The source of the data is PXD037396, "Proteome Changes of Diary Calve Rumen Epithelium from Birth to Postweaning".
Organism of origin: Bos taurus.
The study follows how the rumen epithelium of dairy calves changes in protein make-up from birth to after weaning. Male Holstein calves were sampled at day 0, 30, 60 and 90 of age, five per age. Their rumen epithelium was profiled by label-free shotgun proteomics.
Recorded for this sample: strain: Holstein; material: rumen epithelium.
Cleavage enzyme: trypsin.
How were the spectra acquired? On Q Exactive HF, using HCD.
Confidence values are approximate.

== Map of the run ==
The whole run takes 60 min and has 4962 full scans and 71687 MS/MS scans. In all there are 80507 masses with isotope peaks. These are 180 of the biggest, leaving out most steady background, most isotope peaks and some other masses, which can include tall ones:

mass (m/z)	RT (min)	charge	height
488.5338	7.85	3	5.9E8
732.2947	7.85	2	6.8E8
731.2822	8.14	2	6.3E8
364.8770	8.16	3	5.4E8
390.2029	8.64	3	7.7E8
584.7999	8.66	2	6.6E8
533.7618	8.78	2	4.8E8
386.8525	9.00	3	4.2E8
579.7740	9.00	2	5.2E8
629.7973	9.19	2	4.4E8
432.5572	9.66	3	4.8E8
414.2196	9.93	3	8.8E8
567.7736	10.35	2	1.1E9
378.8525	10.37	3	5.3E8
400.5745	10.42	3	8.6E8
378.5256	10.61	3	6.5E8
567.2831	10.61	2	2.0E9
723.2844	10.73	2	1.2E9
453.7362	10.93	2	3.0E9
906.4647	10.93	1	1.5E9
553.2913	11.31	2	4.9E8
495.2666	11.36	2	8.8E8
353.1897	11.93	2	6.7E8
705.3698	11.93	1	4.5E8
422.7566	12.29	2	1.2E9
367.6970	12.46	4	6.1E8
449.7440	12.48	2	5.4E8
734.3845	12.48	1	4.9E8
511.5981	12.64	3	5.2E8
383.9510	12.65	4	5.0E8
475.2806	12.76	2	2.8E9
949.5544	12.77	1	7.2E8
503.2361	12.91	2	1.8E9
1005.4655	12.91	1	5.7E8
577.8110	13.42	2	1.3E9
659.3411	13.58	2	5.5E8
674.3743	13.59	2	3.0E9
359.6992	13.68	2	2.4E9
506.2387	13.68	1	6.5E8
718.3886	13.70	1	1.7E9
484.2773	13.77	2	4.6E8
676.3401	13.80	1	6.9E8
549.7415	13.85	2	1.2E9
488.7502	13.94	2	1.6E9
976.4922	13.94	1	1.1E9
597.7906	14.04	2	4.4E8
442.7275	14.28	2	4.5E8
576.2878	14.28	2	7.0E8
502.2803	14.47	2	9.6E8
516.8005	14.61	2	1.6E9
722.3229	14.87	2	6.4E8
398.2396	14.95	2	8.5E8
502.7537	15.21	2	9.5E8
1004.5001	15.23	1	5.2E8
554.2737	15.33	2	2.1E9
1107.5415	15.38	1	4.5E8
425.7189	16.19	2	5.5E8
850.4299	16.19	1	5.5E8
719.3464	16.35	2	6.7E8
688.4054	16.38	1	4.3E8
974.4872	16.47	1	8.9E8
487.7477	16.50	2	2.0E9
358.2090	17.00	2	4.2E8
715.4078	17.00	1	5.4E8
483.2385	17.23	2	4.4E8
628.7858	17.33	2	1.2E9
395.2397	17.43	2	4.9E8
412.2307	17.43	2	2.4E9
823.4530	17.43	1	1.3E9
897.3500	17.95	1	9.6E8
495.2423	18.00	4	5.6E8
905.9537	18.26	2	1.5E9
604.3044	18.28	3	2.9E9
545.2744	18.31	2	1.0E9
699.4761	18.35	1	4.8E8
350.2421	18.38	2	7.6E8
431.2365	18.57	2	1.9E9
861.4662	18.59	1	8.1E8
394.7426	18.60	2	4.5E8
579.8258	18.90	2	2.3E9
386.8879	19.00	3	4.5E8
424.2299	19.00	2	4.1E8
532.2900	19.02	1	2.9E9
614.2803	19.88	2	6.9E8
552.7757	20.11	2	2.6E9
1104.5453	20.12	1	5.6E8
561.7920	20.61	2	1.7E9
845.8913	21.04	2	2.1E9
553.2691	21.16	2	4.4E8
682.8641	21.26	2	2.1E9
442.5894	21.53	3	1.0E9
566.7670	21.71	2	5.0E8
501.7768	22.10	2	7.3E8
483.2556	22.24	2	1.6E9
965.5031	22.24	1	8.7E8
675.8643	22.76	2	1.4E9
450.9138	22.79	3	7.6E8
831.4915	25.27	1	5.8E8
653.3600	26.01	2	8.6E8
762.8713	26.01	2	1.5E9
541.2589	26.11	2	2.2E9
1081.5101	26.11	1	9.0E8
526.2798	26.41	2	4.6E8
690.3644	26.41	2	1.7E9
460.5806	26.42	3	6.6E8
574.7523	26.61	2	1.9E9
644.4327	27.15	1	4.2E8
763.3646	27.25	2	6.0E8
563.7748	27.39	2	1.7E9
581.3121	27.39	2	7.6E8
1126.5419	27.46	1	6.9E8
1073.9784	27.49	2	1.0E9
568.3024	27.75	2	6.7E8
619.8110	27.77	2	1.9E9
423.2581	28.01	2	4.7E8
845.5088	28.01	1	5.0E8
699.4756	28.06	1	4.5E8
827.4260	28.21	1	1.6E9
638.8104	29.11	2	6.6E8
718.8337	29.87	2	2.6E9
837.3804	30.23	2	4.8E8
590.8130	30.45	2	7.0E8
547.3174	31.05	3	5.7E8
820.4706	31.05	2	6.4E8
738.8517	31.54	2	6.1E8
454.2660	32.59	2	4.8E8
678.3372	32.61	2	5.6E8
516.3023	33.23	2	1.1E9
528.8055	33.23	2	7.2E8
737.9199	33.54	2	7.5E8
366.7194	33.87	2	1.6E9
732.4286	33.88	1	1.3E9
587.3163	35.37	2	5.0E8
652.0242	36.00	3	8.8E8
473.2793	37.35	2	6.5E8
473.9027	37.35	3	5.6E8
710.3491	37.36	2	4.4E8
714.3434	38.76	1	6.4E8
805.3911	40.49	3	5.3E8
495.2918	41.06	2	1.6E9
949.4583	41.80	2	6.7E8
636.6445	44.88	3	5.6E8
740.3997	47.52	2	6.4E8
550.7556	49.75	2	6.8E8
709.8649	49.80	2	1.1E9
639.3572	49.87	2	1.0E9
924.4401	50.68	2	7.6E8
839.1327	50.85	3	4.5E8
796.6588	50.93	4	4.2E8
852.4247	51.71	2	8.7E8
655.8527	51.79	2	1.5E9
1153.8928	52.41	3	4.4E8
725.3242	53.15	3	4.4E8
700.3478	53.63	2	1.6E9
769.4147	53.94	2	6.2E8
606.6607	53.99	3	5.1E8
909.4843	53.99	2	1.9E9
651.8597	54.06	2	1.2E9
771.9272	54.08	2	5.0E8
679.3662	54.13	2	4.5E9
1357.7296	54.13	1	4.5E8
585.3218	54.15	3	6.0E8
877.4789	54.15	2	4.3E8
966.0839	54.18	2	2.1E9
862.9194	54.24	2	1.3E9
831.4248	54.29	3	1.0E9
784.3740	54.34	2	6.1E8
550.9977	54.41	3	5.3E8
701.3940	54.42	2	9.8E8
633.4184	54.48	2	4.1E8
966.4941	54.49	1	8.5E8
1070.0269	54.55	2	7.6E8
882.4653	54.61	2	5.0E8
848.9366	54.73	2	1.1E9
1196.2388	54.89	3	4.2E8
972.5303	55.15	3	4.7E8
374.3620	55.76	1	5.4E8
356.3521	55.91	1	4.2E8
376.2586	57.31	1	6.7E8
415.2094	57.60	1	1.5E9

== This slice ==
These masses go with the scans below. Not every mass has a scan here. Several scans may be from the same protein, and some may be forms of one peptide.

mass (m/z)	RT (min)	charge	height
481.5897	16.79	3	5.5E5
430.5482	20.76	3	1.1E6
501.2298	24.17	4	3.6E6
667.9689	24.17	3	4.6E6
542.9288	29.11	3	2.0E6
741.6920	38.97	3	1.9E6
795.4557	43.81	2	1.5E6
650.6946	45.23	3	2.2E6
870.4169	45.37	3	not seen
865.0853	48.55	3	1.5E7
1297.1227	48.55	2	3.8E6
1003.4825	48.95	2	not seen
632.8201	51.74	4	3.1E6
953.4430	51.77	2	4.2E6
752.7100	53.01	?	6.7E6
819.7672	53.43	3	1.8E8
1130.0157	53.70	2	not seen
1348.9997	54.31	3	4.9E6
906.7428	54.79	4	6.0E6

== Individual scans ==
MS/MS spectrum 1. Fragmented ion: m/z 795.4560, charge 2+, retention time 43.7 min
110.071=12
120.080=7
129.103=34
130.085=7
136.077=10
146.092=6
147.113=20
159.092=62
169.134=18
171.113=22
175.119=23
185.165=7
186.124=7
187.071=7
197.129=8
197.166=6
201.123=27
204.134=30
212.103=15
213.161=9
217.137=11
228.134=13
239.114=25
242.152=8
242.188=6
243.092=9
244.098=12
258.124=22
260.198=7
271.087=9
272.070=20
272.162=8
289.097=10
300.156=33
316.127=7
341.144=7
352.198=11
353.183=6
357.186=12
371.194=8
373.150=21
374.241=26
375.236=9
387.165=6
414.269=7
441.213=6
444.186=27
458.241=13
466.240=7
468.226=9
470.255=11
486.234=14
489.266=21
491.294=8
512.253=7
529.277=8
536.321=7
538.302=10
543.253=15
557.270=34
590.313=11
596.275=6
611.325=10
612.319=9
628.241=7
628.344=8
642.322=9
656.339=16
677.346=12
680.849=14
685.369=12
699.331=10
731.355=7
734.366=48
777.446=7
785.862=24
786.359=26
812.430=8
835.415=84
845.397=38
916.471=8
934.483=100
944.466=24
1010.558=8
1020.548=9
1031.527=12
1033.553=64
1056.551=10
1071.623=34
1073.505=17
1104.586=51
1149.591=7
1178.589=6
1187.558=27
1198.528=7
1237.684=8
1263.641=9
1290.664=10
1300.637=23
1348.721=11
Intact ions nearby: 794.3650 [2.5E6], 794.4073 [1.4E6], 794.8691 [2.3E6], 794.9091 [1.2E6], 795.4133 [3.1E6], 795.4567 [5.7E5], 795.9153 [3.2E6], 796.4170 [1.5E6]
Assignments: 147.113: y1, 260.198: y2, 1071.623: y10, 536.321: y10 2+, 1348.721: y12, 242.188: b2, 129.103: y1-H2O, 130.085: y1-NH3, 136.077: Y immonium
Ranked matches:
  KINYPMLQAAVTLK, 90%
Probable second peptide in the scan: LGEWAVVTGSTDGIGK, 2+, precursor 795.41. Ions: 171.113: b2, 204.134: y2, 300.156: b3, 374.241: y4, 486.234: b4, 489.266: y5, 557.270: b5, 590.313: y6, 656.339: b6, 677.346: y7, 734.366: y8, 835.415: y9, 934.483: y10, 1033.553: y11, 1104.586: y12, 1290.664: y13

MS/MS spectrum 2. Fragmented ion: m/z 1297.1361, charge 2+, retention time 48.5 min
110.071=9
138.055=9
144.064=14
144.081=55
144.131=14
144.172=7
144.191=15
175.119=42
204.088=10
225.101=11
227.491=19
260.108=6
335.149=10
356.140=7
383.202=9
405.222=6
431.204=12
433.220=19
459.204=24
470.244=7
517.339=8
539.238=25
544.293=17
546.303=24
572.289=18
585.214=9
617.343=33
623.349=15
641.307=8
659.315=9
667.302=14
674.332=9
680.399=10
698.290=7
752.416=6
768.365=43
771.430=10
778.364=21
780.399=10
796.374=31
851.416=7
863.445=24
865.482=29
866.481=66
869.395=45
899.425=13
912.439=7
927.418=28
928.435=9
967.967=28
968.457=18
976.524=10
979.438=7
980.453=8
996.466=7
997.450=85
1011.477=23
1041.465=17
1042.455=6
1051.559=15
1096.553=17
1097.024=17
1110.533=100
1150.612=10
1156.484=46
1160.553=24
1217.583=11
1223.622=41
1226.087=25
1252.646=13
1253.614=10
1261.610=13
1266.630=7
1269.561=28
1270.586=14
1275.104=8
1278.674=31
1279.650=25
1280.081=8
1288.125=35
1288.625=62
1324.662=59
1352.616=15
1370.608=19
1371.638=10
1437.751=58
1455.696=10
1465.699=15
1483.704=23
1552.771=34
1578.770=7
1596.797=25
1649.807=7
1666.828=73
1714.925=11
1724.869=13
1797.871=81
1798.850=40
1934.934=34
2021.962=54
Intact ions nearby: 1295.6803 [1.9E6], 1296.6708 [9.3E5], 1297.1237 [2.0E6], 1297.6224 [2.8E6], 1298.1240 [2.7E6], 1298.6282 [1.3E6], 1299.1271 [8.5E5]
Assignments: 175.119: y1, 335.149: y2, 539.238: y4, 667.302: y5, 869.395: y7, 997.450: y8, 1110.533: y9, 1223.622: y10, 1324.662: y11, 1437.751: y12, 1552.771: y13, 1666.828: y14, 1797.871: y15, 899.425: y15 2+, 1934.934: y16, 967.967: y16 2+, 2021.962: y17, 1011.477: y17 2+, 1096.553: y19 2+, 1160.553: y21 2+, 1226.087: y22 2+, 1261.610: y23 2+, 459.204: b6, 572.289: b7, 659.315: b8, 796.374: b9, 927.418: b10, 1041.465: b11, 1156.484: b12, 1269.561: b13, 1370.608: b14, 1483.704: b15, 1596.797: b16, 1724.869: b17, 979.438: y8-H2O, 768.365: y13-NH3 2+, 1649.807: y14-NH3, 1217.583: y22-NH3 2+, 641.307: b8-H2O, 778.364: b9-H2O, 1352.616: b14-H2O, 1465.699: b15-H2O, 1578.770: b16-H2O, 431.204: a6, 544.293: a7, 1288.125: precursor-H2O 2+, 1288.625: precursor-NH3 2+, 225.101: internal SH, 260.108: internal AMG, 356.140: internal SHM, 110.071: H immonium
Ranked matches:
  AAMGAGISHMNDLTIIQTTQGFC[Carbamidomethyl]R, 90%

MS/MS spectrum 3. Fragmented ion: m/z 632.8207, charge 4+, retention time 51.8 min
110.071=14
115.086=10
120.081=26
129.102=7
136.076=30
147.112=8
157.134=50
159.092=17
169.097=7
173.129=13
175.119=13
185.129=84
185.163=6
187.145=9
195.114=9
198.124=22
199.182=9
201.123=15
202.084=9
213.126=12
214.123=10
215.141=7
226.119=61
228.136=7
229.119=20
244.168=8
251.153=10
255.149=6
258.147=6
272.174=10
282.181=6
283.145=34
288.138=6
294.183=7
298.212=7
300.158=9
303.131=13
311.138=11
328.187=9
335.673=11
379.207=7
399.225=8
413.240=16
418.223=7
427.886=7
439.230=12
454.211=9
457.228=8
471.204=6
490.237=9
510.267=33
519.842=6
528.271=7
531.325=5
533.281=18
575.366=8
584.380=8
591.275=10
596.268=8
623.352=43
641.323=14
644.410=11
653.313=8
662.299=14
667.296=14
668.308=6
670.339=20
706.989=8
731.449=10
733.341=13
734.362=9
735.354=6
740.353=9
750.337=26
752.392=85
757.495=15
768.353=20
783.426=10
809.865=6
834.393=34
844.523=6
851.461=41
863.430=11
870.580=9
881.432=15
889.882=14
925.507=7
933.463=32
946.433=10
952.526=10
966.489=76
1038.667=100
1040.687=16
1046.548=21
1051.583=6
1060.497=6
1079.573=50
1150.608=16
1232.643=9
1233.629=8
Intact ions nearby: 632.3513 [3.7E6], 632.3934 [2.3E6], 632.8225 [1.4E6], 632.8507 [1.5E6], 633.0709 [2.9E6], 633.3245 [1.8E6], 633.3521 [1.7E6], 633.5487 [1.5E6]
Assignments: 147.112: y1, 294.183: y2, 454.211: y3, 591.275: y4, 662.299: y5, 733.341: y6, 834.393: y7, 933.463: y8, 1046.548: y9, 1232.643: y10, 251.153: b2, 379.207: b3, 596.268: b5, 667.296: b6, 768.353: b7, 881.432: b8, 129.102: y1-H2O, 750.337: b7-H2O, 863.430: b8-H2O, 740.353: a7, 110.071: H immonium, 120.081: F immonium, 159.092: W immonium
Ranked matches:
  IHQC[Carbamidomethyl]GATLISNTWLVTAAHC[Carbamidomethyl]FK, 99%
Probable second peptide in the scan: LALDVEIATYR, 2+, precursor 632.35. Ions: 175.119: y1, 185.129: b2, 298.212: b3, 413.240: b4, 439.230: y3, 510.267: y4, 623.352: y5, 752.392: y6, 851.461: y7, 966.489: y8, 1079.573: y9, 1150.608: y10

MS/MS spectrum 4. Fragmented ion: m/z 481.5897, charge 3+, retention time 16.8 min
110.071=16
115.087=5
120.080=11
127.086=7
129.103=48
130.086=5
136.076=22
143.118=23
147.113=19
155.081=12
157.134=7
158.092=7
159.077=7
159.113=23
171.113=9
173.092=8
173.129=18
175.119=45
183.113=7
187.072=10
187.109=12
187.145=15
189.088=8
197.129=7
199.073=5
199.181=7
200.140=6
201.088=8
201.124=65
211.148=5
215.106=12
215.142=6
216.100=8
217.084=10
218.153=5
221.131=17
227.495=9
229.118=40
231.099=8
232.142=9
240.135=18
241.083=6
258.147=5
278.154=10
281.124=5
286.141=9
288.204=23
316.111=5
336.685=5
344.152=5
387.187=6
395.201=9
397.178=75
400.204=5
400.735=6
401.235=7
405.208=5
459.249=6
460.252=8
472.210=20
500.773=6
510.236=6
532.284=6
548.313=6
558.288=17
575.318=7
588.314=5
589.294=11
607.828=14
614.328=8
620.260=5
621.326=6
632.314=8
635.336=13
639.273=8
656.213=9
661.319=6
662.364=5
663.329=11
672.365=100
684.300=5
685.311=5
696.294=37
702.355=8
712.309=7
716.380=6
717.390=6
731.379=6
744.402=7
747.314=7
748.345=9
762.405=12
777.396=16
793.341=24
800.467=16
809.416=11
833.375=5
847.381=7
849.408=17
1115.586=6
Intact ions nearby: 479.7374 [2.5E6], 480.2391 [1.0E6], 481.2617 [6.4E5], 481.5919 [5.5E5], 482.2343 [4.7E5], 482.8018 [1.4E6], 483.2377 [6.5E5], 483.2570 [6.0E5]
Assignments: 175.119: y1, 405.208: y3, 575.318: y5, 672.365: y6, 336.685: y6 2+, 800.467: y7, 400.735: y7 2+, 500.773: y9 2+, 1115.586: y10, 558.288: y10 2+, 607.828: y11 2+, 229.118: b2, 158.092: y1-NH3, 663.329: y12-H2O 2+, 201.124: a2, 286.141: internal VDA, 316.111: internal DAE
Ranked matches:
  VEVDAEKPGLTER, 99%

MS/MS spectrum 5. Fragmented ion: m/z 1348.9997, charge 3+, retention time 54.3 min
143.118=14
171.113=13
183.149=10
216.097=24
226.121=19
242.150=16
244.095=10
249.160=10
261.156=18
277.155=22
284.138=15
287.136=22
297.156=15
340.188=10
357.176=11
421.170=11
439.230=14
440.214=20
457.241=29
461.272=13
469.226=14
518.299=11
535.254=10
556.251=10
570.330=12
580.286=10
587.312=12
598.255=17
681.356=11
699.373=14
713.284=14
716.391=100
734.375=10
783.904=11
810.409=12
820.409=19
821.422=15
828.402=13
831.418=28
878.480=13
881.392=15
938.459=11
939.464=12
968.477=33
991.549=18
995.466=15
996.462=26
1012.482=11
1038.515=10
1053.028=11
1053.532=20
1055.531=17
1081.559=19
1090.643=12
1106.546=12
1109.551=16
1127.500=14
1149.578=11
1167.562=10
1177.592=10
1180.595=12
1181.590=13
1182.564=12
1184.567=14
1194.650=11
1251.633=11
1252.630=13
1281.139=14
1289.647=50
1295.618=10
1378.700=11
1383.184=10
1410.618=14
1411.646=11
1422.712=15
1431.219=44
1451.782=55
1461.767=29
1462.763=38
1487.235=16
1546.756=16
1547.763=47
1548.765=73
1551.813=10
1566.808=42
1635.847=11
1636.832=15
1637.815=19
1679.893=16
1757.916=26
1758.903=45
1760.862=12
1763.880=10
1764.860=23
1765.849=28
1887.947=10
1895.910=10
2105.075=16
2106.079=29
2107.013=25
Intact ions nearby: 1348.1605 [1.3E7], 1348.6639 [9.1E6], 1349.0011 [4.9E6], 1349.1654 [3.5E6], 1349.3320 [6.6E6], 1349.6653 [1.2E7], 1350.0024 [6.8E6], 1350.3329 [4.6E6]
Assignments: 261.156: y2, 461.272: y4, 716.391: y7, 831.418: y8, 968.477: y9, 1081.559: y10, 1194.650: y11, 1451.782: y14, 1566.808: y15, 783.904: y15 2+, 1679.893: y16, 1289.647: y24 2+, 1431.219: y26 2+, 171.113: b2, 457.241: b5, 570.330: b6, 699.373: b7, 828.402: b8, 1055.531: b10, 1184.567: b11, 1763.880: b16, 1281.139: y24-NH3 2+, 1422.712: y26-NH3 2+, 1487.235: y27-NH3 2+, 439.230: b5-H2O, 440.214: b5-NH3, 681.356: b7-H2O, 810.409: b8-H2O, 1038.515: b10-NH3, 1167.562: b11-NH3, 1546.756: b14-H2O, 1547.763: b14-NH3, 143.118: a2, 216.097: internal SQ, 284.138: internal PW, 287.136: internal SQA, 297.156: internal PQA, 340.188: internal LEP, 357.176: internal ENL, 580.286: internal PWPQA, 713.284: internal PQAWDD, 1548.765: b14-NH3 isotope
Ranked matches:
  GISQAIEENLEPWPQAWDDSVLN[Deamidated]GSLLLHDPSASINK, 99%

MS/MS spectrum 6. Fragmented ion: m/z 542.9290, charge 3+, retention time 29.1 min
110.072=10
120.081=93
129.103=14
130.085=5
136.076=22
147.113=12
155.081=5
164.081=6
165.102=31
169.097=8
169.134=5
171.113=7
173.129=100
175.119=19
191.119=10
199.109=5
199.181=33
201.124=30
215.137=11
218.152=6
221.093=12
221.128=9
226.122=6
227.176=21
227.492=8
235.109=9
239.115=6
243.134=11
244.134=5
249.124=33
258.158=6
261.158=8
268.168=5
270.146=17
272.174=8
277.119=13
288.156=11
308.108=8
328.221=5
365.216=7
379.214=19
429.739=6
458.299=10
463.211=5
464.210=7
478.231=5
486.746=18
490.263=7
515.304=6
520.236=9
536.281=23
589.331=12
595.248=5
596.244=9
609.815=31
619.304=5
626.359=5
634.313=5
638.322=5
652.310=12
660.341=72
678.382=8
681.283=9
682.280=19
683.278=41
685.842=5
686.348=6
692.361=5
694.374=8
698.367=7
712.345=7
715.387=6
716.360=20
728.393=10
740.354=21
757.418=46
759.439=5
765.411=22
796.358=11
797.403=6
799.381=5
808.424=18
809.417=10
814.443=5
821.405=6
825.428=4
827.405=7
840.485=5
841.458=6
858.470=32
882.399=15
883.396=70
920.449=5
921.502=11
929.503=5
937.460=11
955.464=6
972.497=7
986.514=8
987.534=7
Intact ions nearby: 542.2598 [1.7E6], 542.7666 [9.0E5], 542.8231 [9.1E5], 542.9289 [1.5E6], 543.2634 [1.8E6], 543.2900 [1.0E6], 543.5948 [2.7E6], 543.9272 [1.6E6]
Assignments: 175.119: y1, 272.174: y2, 515.304: y4, 258.158: y4 2+, 715.387: y6, 972.497: y8, 486.746: y8 2+, 536.281: y9 2+, 609.815: y10 2+, 660.341: y11 2+, 740.354: y12 2+, 308.108: b2, 698.367: y6-NH3, 827.405: y7-NH3, 955.464: y8-NH3, 478.231: y8-NH3 2+, 120.081: F immonium
Ranked matches:
  FC[Carbamidomethyl]TFVQEAESRPR, 99%
Probable second peptide in the scan: YGVSGYPTLK, 2+, precursor 542.79. Ions: 147.113: y1, 221.093: b2, 458.299: y4, 678.382: y6, 765.411: y7, 921.502: y9

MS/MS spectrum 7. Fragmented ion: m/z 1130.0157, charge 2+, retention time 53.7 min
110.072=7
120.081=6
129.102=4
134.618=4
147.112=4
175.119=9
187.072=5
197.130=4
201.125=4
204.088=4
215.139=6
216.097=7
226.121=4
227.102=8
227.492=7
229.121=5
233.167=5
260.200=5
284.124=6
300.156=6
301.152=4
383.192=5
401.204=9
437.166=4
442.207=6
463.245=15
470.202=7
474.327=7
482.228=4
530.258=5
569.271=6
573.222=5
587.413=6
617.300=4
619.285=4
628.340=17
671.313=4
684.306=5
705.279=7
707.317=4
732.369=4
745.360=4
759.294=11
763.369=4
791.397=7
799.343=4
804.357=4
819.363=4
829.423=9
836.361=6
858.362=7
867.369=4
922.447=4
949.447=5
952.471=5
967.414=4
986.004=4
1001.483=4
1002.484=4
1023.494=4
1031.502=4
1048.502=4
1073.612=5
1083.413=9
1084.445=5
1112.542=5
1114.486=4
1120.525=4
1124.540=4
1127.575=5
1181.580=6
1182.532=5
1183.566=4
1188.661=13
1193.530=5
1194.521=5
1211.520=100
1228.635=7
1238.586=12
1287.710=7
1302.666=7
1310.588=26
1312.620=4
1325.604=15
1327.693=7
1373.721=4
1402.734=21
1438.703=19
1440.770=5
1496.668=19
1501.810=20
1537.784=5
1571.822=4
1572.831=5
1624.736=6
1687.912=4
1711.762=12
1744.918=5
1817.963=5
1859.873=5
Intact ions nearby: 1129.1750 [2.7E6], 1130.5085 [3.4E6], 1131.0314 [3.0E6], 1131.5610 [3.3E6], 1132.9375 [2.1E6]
Assignments: 147.112: y1, 463.245: y3, 707.317: y5, 836.361: y6, 967.414: y7, 1211.520: y9, 1310.588: y10, 1496.668: y11, 1624.736: y12, 1711.762: y13, 187.072: b2, 300.156: b3, 401.204: b4, 763.369: b7, 949.447: b8, 1048.502: b9, 129.102: y1-H2O, 804.357: y12-NH3 2+, 383.192: b4-H2O, 530.258: b5-H2O, 617.300: b6-H2O, 745.360: b7-H2O, 120.081: F immonium
Ranked matches:
  GEITFSQWVPFMEEDC[Carbamidomethyl]RK, 99%
Probable second peptide in the scan: SSDPEGWVDVDENSGVITILK, 2+, precursor 1130.54. Ions: 260.200: y2, 474.327: y4, 587.413: y5, 759.294: b7, 858.362: b8, 1501.810: y14, 1744.918: y16

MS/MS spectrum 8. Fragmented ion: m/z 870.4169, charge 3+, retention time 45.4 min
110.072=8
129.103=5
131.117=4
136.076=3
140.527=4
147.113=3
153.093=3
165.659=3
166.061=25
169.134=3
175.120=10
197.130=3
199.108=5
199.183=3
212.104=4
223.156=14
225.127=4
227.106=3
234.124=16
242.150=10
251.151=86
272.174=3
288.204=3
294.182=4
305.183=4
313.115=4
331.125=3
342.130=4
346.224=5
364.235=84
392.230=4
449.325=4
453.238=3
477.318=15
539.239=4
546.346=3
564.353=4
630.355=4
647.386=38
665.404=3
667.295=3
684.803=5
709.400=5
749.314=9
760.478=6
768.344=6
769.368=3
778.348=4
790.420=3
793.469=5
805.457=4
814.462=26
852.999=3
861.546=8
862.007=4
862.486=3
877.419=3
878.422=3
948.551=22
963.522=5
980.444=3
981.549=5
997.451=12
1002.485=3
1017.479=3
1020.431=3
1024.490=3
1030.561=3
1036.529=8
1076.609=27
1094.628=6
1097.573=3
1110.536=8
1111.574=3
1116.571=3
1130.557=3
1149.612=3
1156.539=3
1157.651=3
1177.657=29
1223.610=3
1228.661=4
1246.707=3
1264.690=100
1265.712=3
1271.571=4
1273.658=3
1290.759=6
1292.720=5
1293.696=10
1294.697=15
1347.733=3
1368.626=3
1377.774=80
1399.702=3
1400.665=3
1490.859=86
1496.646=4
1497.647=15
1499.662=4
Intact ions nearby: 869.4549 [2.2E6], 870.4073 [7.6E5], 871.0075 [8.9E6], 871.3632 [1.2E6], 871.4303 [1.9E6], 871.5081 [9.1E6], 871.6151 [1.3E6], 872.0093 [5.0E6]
Relative to scan 2, the neutral mass is about 15.97 Da heavier. The peaks in common include that scan's y1, y4, y5, y8, y9 and y10.
Assignments: 175.120: y1, 539.239: y4, 667.295: y5, 768.344: y6, 997.451: y8, 1110.536: y9, 1223.610: y10, 684.803: b14-H2O 2+, 110.072: H immonium
Ranked matches:
  AAMGAGISHM[Oxidation]NDLTIIQTTQGFC[Carbamidomethyl]R, 65%
  AAM[Oxidation]GAGISHMNDLTIIQTTQGFC[Carbamidomethyl]R, 25%
These differ only in where the modification sits.

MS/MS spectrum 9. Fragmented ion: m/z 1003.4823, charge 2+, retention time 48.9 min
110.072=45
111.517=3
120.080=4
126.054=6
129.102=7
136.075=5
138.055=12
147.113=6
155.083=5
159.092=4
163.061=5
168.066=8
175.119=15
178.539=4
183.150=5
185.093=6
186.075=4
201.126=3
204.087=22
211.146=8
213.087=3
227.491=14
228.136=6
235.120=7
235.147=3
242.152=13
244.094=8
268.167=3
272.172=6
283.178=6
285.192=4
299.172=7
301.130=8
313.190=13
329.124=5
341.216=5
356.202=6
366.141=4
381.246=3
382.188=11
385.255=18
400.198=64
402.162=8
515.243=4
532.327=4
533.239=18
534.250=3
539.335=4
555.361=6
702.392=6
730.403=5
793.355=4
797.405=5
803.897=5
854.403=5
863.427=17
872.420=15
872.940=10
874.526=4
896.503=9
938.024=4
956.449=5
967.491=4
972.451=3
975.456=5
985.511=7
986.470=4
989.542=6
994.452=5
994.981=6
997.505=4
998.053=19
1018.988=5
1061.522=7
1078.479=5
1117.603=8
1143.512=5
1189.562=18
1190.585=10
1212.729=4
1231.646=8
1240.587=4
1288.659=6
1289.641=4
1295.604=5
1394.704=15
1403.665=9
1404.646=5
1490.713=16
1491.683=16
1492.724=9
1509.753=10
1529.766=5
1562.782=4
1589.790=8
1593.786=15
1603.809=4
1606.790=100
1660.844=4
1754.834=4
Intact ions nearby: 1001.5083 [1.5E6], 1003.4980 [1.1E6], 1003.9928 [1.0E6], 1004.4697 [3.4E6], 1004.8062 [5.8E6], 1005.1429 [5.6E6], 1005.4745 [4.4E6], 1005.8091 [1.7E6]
Assignments: 175.119: y1, 272.172: y2, 385.255: y3, 532.327: y4, 1117.603: y9, 1231.646: y10, 1394.704: y11, 1606.790: y13, 803.897: y13 2+, 872.420: y14 2+, 400.198: b3, 863.427: y14-H2O 2+, 382.188: b3-H2O, 235.147: a2, 994.981: precursor-NH3 2+, 183.150: internal LP-CO, 185.093: internal PD-CO, 211.146: internal LP, 213.087: internal PD, 235.120: internal HP, 244.094: internal NE, 301.130: internal YH, 110.072: H immonium, 120.080: F immonium, 136.075: Y immonium
Ranked matches:
  VYHPDYNNELTQFLPR, 90%

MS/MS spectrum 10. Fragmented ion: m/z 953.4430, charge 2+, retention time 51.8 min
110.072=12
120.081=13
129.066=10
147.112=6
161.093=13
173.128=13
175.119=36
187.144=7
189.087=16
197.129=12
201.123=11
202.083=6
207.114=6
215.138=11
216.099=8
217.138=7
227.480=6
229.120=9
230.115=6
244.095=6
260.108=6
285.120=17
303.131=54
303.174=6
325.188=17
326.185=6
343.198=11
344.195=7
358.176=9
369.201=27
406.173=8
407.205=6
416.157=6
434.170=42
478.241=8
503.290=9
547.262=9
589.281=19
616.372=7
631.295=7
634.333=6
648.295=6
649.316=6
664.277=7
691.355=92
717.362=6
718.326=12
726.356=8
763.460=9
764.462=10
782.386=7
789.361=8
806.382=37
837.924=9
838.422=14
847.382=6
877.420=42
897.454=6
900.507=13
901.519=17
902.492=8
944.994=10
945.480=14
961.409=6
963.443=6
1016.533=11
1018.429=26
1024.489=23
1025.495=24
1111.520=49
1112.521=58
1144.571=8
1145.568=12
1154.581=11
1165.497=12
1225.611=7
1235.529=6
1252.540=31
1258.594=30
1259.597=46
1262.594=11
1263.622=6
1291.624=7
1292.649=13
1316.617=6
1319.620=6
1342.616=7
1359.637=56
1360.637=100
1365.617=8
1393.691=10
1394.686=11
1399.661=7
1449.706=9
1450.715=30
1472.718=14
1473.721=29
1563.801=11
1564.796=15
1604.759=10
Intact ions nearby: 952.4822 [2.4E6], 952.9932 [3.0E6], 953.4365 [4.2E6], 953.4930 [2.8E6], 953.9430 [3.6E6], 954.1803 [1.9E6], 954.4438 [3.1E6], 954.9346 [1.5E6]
Assignments: 175.119: y1, 407.205: y3, 478.241: y4, 634.333: y6, 691.355: y7, 806.382: y8, 877.420: y9, 1024.489: y10, 1111.520: y11, 1258.594: y12, 1359.637: y13, 1472.718: y14, 303.131: b3, 434.170: b4, 648.295: b6, 789.361: y8-NH3, 1342.616: y13-NH3, 285.120: b3-H2O, 416.157: b4-H2O, 406.173: a4, 244.095: internal AN[Deamidated]G, 120.081: F immonium, 1025.495: y10 isotope, 1112.521: y11 isotope, 1259.597: y12 isotope
Ranked matches:
  SSQMITFSFAN[Deamidated]GGVATMR, 99%

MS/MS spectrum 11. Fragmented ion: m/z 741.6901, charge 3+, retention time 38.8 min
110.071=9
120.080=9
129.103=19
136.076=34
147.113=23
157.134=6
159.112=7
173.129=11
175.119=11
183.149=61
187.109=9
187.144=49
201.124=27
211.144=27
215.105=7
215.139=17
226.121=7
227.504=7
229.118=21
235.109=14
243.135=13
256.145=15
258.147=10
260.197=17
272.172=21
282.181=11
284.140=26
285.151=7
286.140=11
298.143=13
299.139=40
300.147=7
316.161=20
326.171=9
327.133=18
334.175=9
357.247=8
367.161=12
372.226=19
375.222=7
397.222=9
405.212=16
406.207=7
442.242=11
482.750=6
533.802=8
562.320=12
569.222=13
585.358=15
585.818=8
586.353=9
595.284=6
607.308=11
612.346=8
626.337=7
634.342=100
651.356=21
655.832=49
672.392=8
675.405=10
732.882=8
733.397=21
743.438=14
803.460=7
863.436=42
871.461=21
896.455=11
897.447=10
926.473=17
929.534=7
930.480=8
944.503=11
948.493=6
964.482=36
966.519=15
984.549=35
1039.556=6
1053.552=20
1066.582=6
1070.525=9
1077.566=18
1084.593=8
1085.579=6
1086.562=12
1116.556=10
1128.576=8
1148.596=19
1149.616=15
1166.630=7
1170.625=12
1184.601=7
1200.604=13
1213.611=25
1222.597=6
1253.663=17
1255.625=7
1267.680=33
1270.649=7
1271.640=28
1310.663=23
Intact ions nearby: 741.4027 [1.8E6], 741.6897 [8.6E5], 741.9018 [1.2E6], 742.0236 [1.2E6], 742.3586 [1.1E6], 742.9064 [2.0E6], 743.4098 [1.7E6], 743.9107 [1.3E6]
Assignments: 147.113: y1, 743.438: y6, 1116.556: y10, 1213.611: y11, 607.308: y11 2+, 1310.663: y12, 655.832: y12 2+, 327.133: b2, 129.103: y1-H2O, 299.139: a2, 136.076: Y immonium
Ranked matches:
  YYLELC[Carbamidomethyl]APPGNSDPEQ[Deamidated]LKK, 30%
  YYLELC[Carbamidomethyl]APPGN[Deamidated]SDPEQLKK, 30%
These differ only in where the modification sits.

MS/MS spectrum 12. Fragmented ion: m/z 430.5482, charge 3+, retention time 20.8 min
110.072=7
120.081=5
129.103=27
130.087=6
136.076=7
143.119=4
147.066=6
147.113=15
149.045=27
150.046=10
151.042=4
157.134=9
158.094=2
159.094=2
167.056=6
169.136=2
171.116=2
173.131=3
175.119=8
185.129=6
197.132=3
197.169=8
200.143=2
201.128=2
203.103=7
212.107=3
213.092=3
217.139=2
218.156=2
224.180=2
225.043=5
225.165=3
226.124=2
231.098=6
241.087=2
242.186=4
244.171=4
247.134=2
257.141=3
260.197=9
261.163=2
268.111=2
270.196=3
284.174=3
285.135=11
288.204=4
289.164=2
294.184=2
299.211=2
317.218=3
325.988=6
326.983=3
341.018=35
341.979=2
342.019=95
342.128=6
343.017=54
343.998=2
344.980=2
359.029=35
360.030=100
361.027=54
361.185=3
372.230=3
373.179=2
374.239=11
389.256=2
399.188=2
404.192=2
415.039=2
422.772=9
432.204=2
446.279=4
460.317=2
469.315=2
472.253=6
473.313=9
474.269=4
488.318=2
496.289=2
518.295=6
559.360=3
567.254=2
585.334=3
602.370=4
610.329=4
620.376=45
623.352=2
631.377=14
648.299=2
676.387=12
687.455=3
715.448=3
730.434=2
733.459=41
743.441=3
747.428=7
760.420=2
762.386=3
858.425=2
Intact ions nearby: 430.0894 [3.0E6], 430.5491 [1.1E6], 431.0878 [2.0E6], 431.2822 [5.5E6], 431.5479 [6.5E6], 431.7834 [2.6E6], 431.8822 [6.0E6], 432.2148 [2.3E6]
Assignments: 147.113: y1, 284.174: y2, 472.253: y4, 585.334: y5, 285.135: b2, 432.204: b3, 129.103: y1-H2O, 130.087: y1-NH3, 257.141: a2, 110.072: H immonium, 120.081: F immonium
Ranked matches:
  FHFGESLSTHK, 90%

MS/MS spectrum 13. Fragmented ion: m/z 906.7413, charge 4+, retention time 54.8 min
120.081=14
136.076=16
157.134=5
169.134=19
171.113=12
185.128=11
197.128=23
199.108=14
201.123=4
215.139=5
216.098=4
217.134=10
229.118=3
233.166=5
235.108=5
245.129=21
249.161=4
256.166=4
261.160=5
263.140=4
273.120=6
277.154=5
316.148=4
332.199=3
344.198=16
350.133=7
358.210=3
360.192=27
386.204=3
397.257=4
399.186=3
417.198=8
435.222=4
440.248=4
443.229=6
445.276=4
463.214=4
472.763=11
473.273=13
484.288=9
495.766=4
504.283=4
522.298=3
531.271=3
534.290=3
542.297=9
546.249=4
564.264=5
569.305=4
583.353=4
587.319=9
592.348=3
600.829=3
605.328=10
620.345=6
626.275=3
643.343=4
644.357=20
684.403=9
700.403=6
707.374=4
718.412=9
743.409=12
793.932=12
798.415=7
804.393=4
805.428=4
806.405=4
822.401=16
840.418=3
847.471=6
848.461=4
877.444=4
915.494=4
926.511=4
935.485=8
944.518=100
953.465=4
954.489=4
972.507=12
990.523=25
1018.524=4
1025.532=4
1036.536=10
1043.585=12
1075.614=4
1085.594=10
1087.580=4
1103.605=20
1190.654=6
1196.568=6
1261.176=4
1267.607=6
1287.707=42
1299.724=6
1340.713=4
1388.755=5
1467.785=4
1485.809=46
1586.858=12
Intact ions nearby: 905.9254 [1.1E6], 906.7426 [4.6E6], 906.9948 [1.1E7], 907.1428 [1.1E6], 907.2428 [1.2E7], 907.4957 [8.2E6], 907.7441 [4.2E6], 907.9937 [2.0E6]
Assignments: 397.257: y3, 484.288: y4, 583.353: y5, 684.403: y6, 847.471: y7, 944.518: y8, 472.763: y8 2+, 1043.585: y9, 522.298: y9 2+, 1190.654: y10, 1287.707: y11, 644.357: y11 2+, 1388.755: y12, 1485.809: y13, 743.409: y13 2+, 1586.858: y14, 793.932: y14 2+, 1261.176: y22 2+, 185.128: b2, 256.166: b3, 605.328: b6, 718.412: b7, 990.523: b10, 1103.605: b11, 1299.724: b13, 926.511: y8-H2O, 1467.785: y13-H2O, 440.248: b5-H2O, 587.319: b6-H2O, 700.403: b7-H2O, 915.494: b9-H2O, 972.507: b10-H2O, 1085.594: b11-H2O, 157.134: a2, 1075.614: a11, 169.134: internal PV-CO, 171.113: internal GI, 197.128: internal PV, 199.108: internal TP, 201.123: internal IS, 215.139: internal IT, 216.098: internal SQ, 217.134: internal PF-CO, 229.118: internal DI, 233.166: internal FI-CO, 235.108: internal FS, 245.129: internal PF, 249.161: internal YL-CO, 261.160: internal FI, 263.140: internal VY, 273.120: internal SQG, 277.154: internal YL, 316.148: internal SDI, 344.198: internal PFV, 350.133: internal FSD, 360.192: internal PVY, 386.204: internal ISQG, 417.198: internal SDIT, 443.229: internal PTPF, 473.273: internal IPVY, 542.297: internal PTPFV, 620.345: internal PVYLF, 707.374: internal PVYLFS, 120.081: F immonium, 136.076: Y immonium
Ranked matches:
  LAATTFISQGIPVYLFSDITPTPFVPYTVSHLK, 99%

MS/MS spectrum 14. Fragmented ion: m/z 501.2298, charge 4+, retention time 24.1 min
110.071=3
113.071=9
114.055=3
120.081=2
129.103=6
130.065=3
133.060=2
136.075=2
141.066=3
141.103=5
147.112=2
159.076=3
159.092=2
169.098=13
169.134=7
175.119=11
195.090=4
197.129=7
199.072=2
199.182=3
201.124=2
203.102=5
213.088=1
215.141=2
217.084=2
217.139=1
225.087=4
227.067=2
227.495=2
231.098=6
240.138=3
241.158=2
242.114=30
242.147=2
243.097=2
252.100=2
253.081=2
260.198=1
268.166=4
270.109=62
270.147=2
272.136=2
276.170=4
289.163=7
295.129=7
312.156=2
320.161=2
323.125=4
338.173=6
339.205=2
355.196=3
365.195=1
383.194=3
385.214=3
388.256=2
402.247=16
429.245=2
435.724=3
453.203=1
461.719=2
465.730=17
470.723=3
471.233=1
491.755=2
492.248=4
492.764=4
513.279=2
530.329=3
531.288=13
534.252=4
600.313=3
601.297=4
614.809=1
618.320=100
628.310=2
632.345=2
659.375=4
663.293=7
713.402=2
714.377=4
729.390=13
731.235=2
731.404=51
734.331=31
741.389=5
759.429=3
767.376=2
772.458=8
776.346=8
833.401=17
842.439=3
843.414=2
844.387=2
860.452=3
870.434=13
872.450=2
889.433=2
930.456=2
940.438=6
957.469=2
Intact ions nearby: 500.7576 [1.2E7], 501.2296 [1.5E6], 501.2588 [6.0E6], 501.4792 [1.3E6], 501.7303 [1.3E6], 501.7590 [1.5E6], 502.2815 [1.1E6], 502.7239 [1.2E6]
Assignments: 175.119: y1, 289.163: y2, 402.247: y3, 531.288: y4, 632.345: y5, 729.390: y6, 365.195: y6 2+, 429.245: y7 2+, 272.136: y2-NH3, 513.279: y4-H2O, 614.809: y10-NH3 2+, 110.071: H immonium, 159.092: W immonium
Ranked matches:
  DC[Carbamidomethyl]GHWTQMEKPTELNR, 90%

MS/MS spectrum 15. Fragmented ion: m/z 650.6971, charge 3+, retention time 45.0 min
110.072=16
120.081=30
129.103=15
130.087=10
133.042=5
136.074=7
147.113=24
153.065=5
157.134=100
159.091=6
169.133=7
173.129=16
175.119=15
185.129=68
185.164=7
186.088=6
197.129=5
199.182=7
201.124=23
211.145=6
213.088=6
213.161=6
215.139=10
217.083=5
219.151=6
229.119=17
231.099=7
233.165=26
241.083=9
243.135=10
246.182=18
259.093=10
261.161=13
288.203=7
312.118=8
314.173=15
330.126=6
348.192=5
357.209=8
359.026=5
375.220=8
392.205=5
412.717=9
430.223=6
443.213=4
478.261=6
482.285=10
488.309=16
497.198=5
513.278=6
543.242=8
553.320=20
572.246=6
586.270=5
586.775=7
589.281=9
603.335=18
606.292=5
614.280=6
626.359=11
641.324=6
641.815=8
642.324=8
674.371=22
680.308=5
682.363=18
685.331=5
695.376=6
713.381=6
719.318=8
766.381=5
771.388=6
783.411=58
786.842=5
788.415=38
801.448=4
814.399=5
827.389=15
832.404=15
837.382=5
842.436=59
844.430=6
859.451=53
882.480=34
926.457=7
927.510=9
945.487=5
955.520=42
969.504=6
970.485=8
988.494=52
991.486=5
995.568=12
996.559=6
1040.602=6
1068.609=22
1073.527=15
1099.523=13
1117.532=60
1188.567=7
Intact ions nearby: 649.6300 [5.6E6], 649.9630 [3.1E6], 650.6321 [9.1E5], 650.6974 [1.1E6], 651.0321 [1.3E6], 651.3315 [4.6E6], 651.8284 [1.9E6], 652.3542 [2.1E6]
Assignments: 175.119: y1, 482.285: y4, 553.320: y5, 682.363: y6, 783.411: y7, 392.205: y7 2+, 882.480: y8, 995.568: y9, 513.278: b4, 626.359: b5, 842.436: b7, 955.520: b8, 478.261: b8 2+, 1068.609: b9, 766.381: y7-NH3, 348.192: b6-H2O 2+, 412.717: b7-H2O 2+, 110.072: H immonium
Ranked matches:
  RQEVISELLVTEAAHVR, 99%

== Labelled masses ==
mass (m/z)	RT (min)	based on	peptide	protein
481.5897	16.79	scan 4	VEVDAEKPGLTER	ARHGEF1
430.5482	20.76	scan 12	FHFGESLSTHK	PMPCB
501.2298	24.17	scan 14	DC[Carbamidomethyl]GHWTQMEKPTELNR	EPHX2
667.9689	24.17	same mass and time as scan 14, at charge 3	DC[Carbamidomethyl]GHWTQMEKPTELNR	EPHX2
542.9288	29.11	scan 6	FC[Carbamidomethyl]TFVQEAESRPR	ARHGEF1
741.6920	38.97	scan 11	YYLELC[Carbamidomethyl]APPGNSDPEQ[Deamidated]LKK (only a guess)	PGM2, if the peptide is right
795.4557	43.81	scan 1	KINYPMLQAAVTLK	EPHX2
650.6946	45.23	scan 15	RQEVISELLVTEAAHVR	ARHGEF1
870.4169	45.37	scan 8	AAMGAGISHM[Oxidation]NDLTIIQTTQGFC[Carbamidomethyl]R (site uncertain)	PGM2
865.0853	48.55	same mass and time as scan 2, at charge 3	AAMGAGISHMNDLTIIQTTQGFC[Carbamidomethyl]R	PGM2
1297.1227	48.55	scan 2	AAMGAGISHMNDLTIIQTTQGFC[Carbamidomethyl]R	PGM2
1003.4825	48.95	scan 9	VYHPDYNNELTQFLPR	PDZD11
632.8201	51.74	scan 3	IHQC[Carbamidomethyl]GATLISNTWLVTAAHC[Carbamidomethyl]FK	TMPRSS11A
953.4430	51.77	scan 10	SSQMITFSFAN[Deamidated]GGVATMR	PGM2
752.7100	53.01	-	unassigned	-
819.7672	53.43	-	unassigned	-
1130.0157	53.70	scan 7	GEITFSQWVPFMEEDC[Carbamidomethyl]RK	EPHX2
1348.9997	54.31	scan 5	GISQAIEENLEPWPQAWDDSVLN[Deamidated]GSLLLHDPSASINK	PGM2
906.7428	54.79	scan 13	LAATTFISQGIPVYLFSDITPTPFVPYTVSHLK	PGM2

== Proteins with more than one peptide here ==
- Scans 1, 7 and 14: 3 peptides of Epoxide hydrolase 2 (EPHX2, A0ABI0NXD2). These scans cover residues 56-73, 100-113 and 521-536 of its 555 residues.
- Scans 2, 5, 8, 10 and 13: 4 peptides of PGM2 protein (PGM2, A6QQ11). These scans cover residues 79-102, 138-170, 206-242 and 556-573 of its 627 residues. Scan 11 may belong here too.
- Scans 4, 6 and 15: 3 peptides of Rho guanine nucleotide exchange factor 1 (ARHGEF1, A0AAA9TE39). These scans cover residues 417-429, 545-561 and 664-676 of its 1040 residues.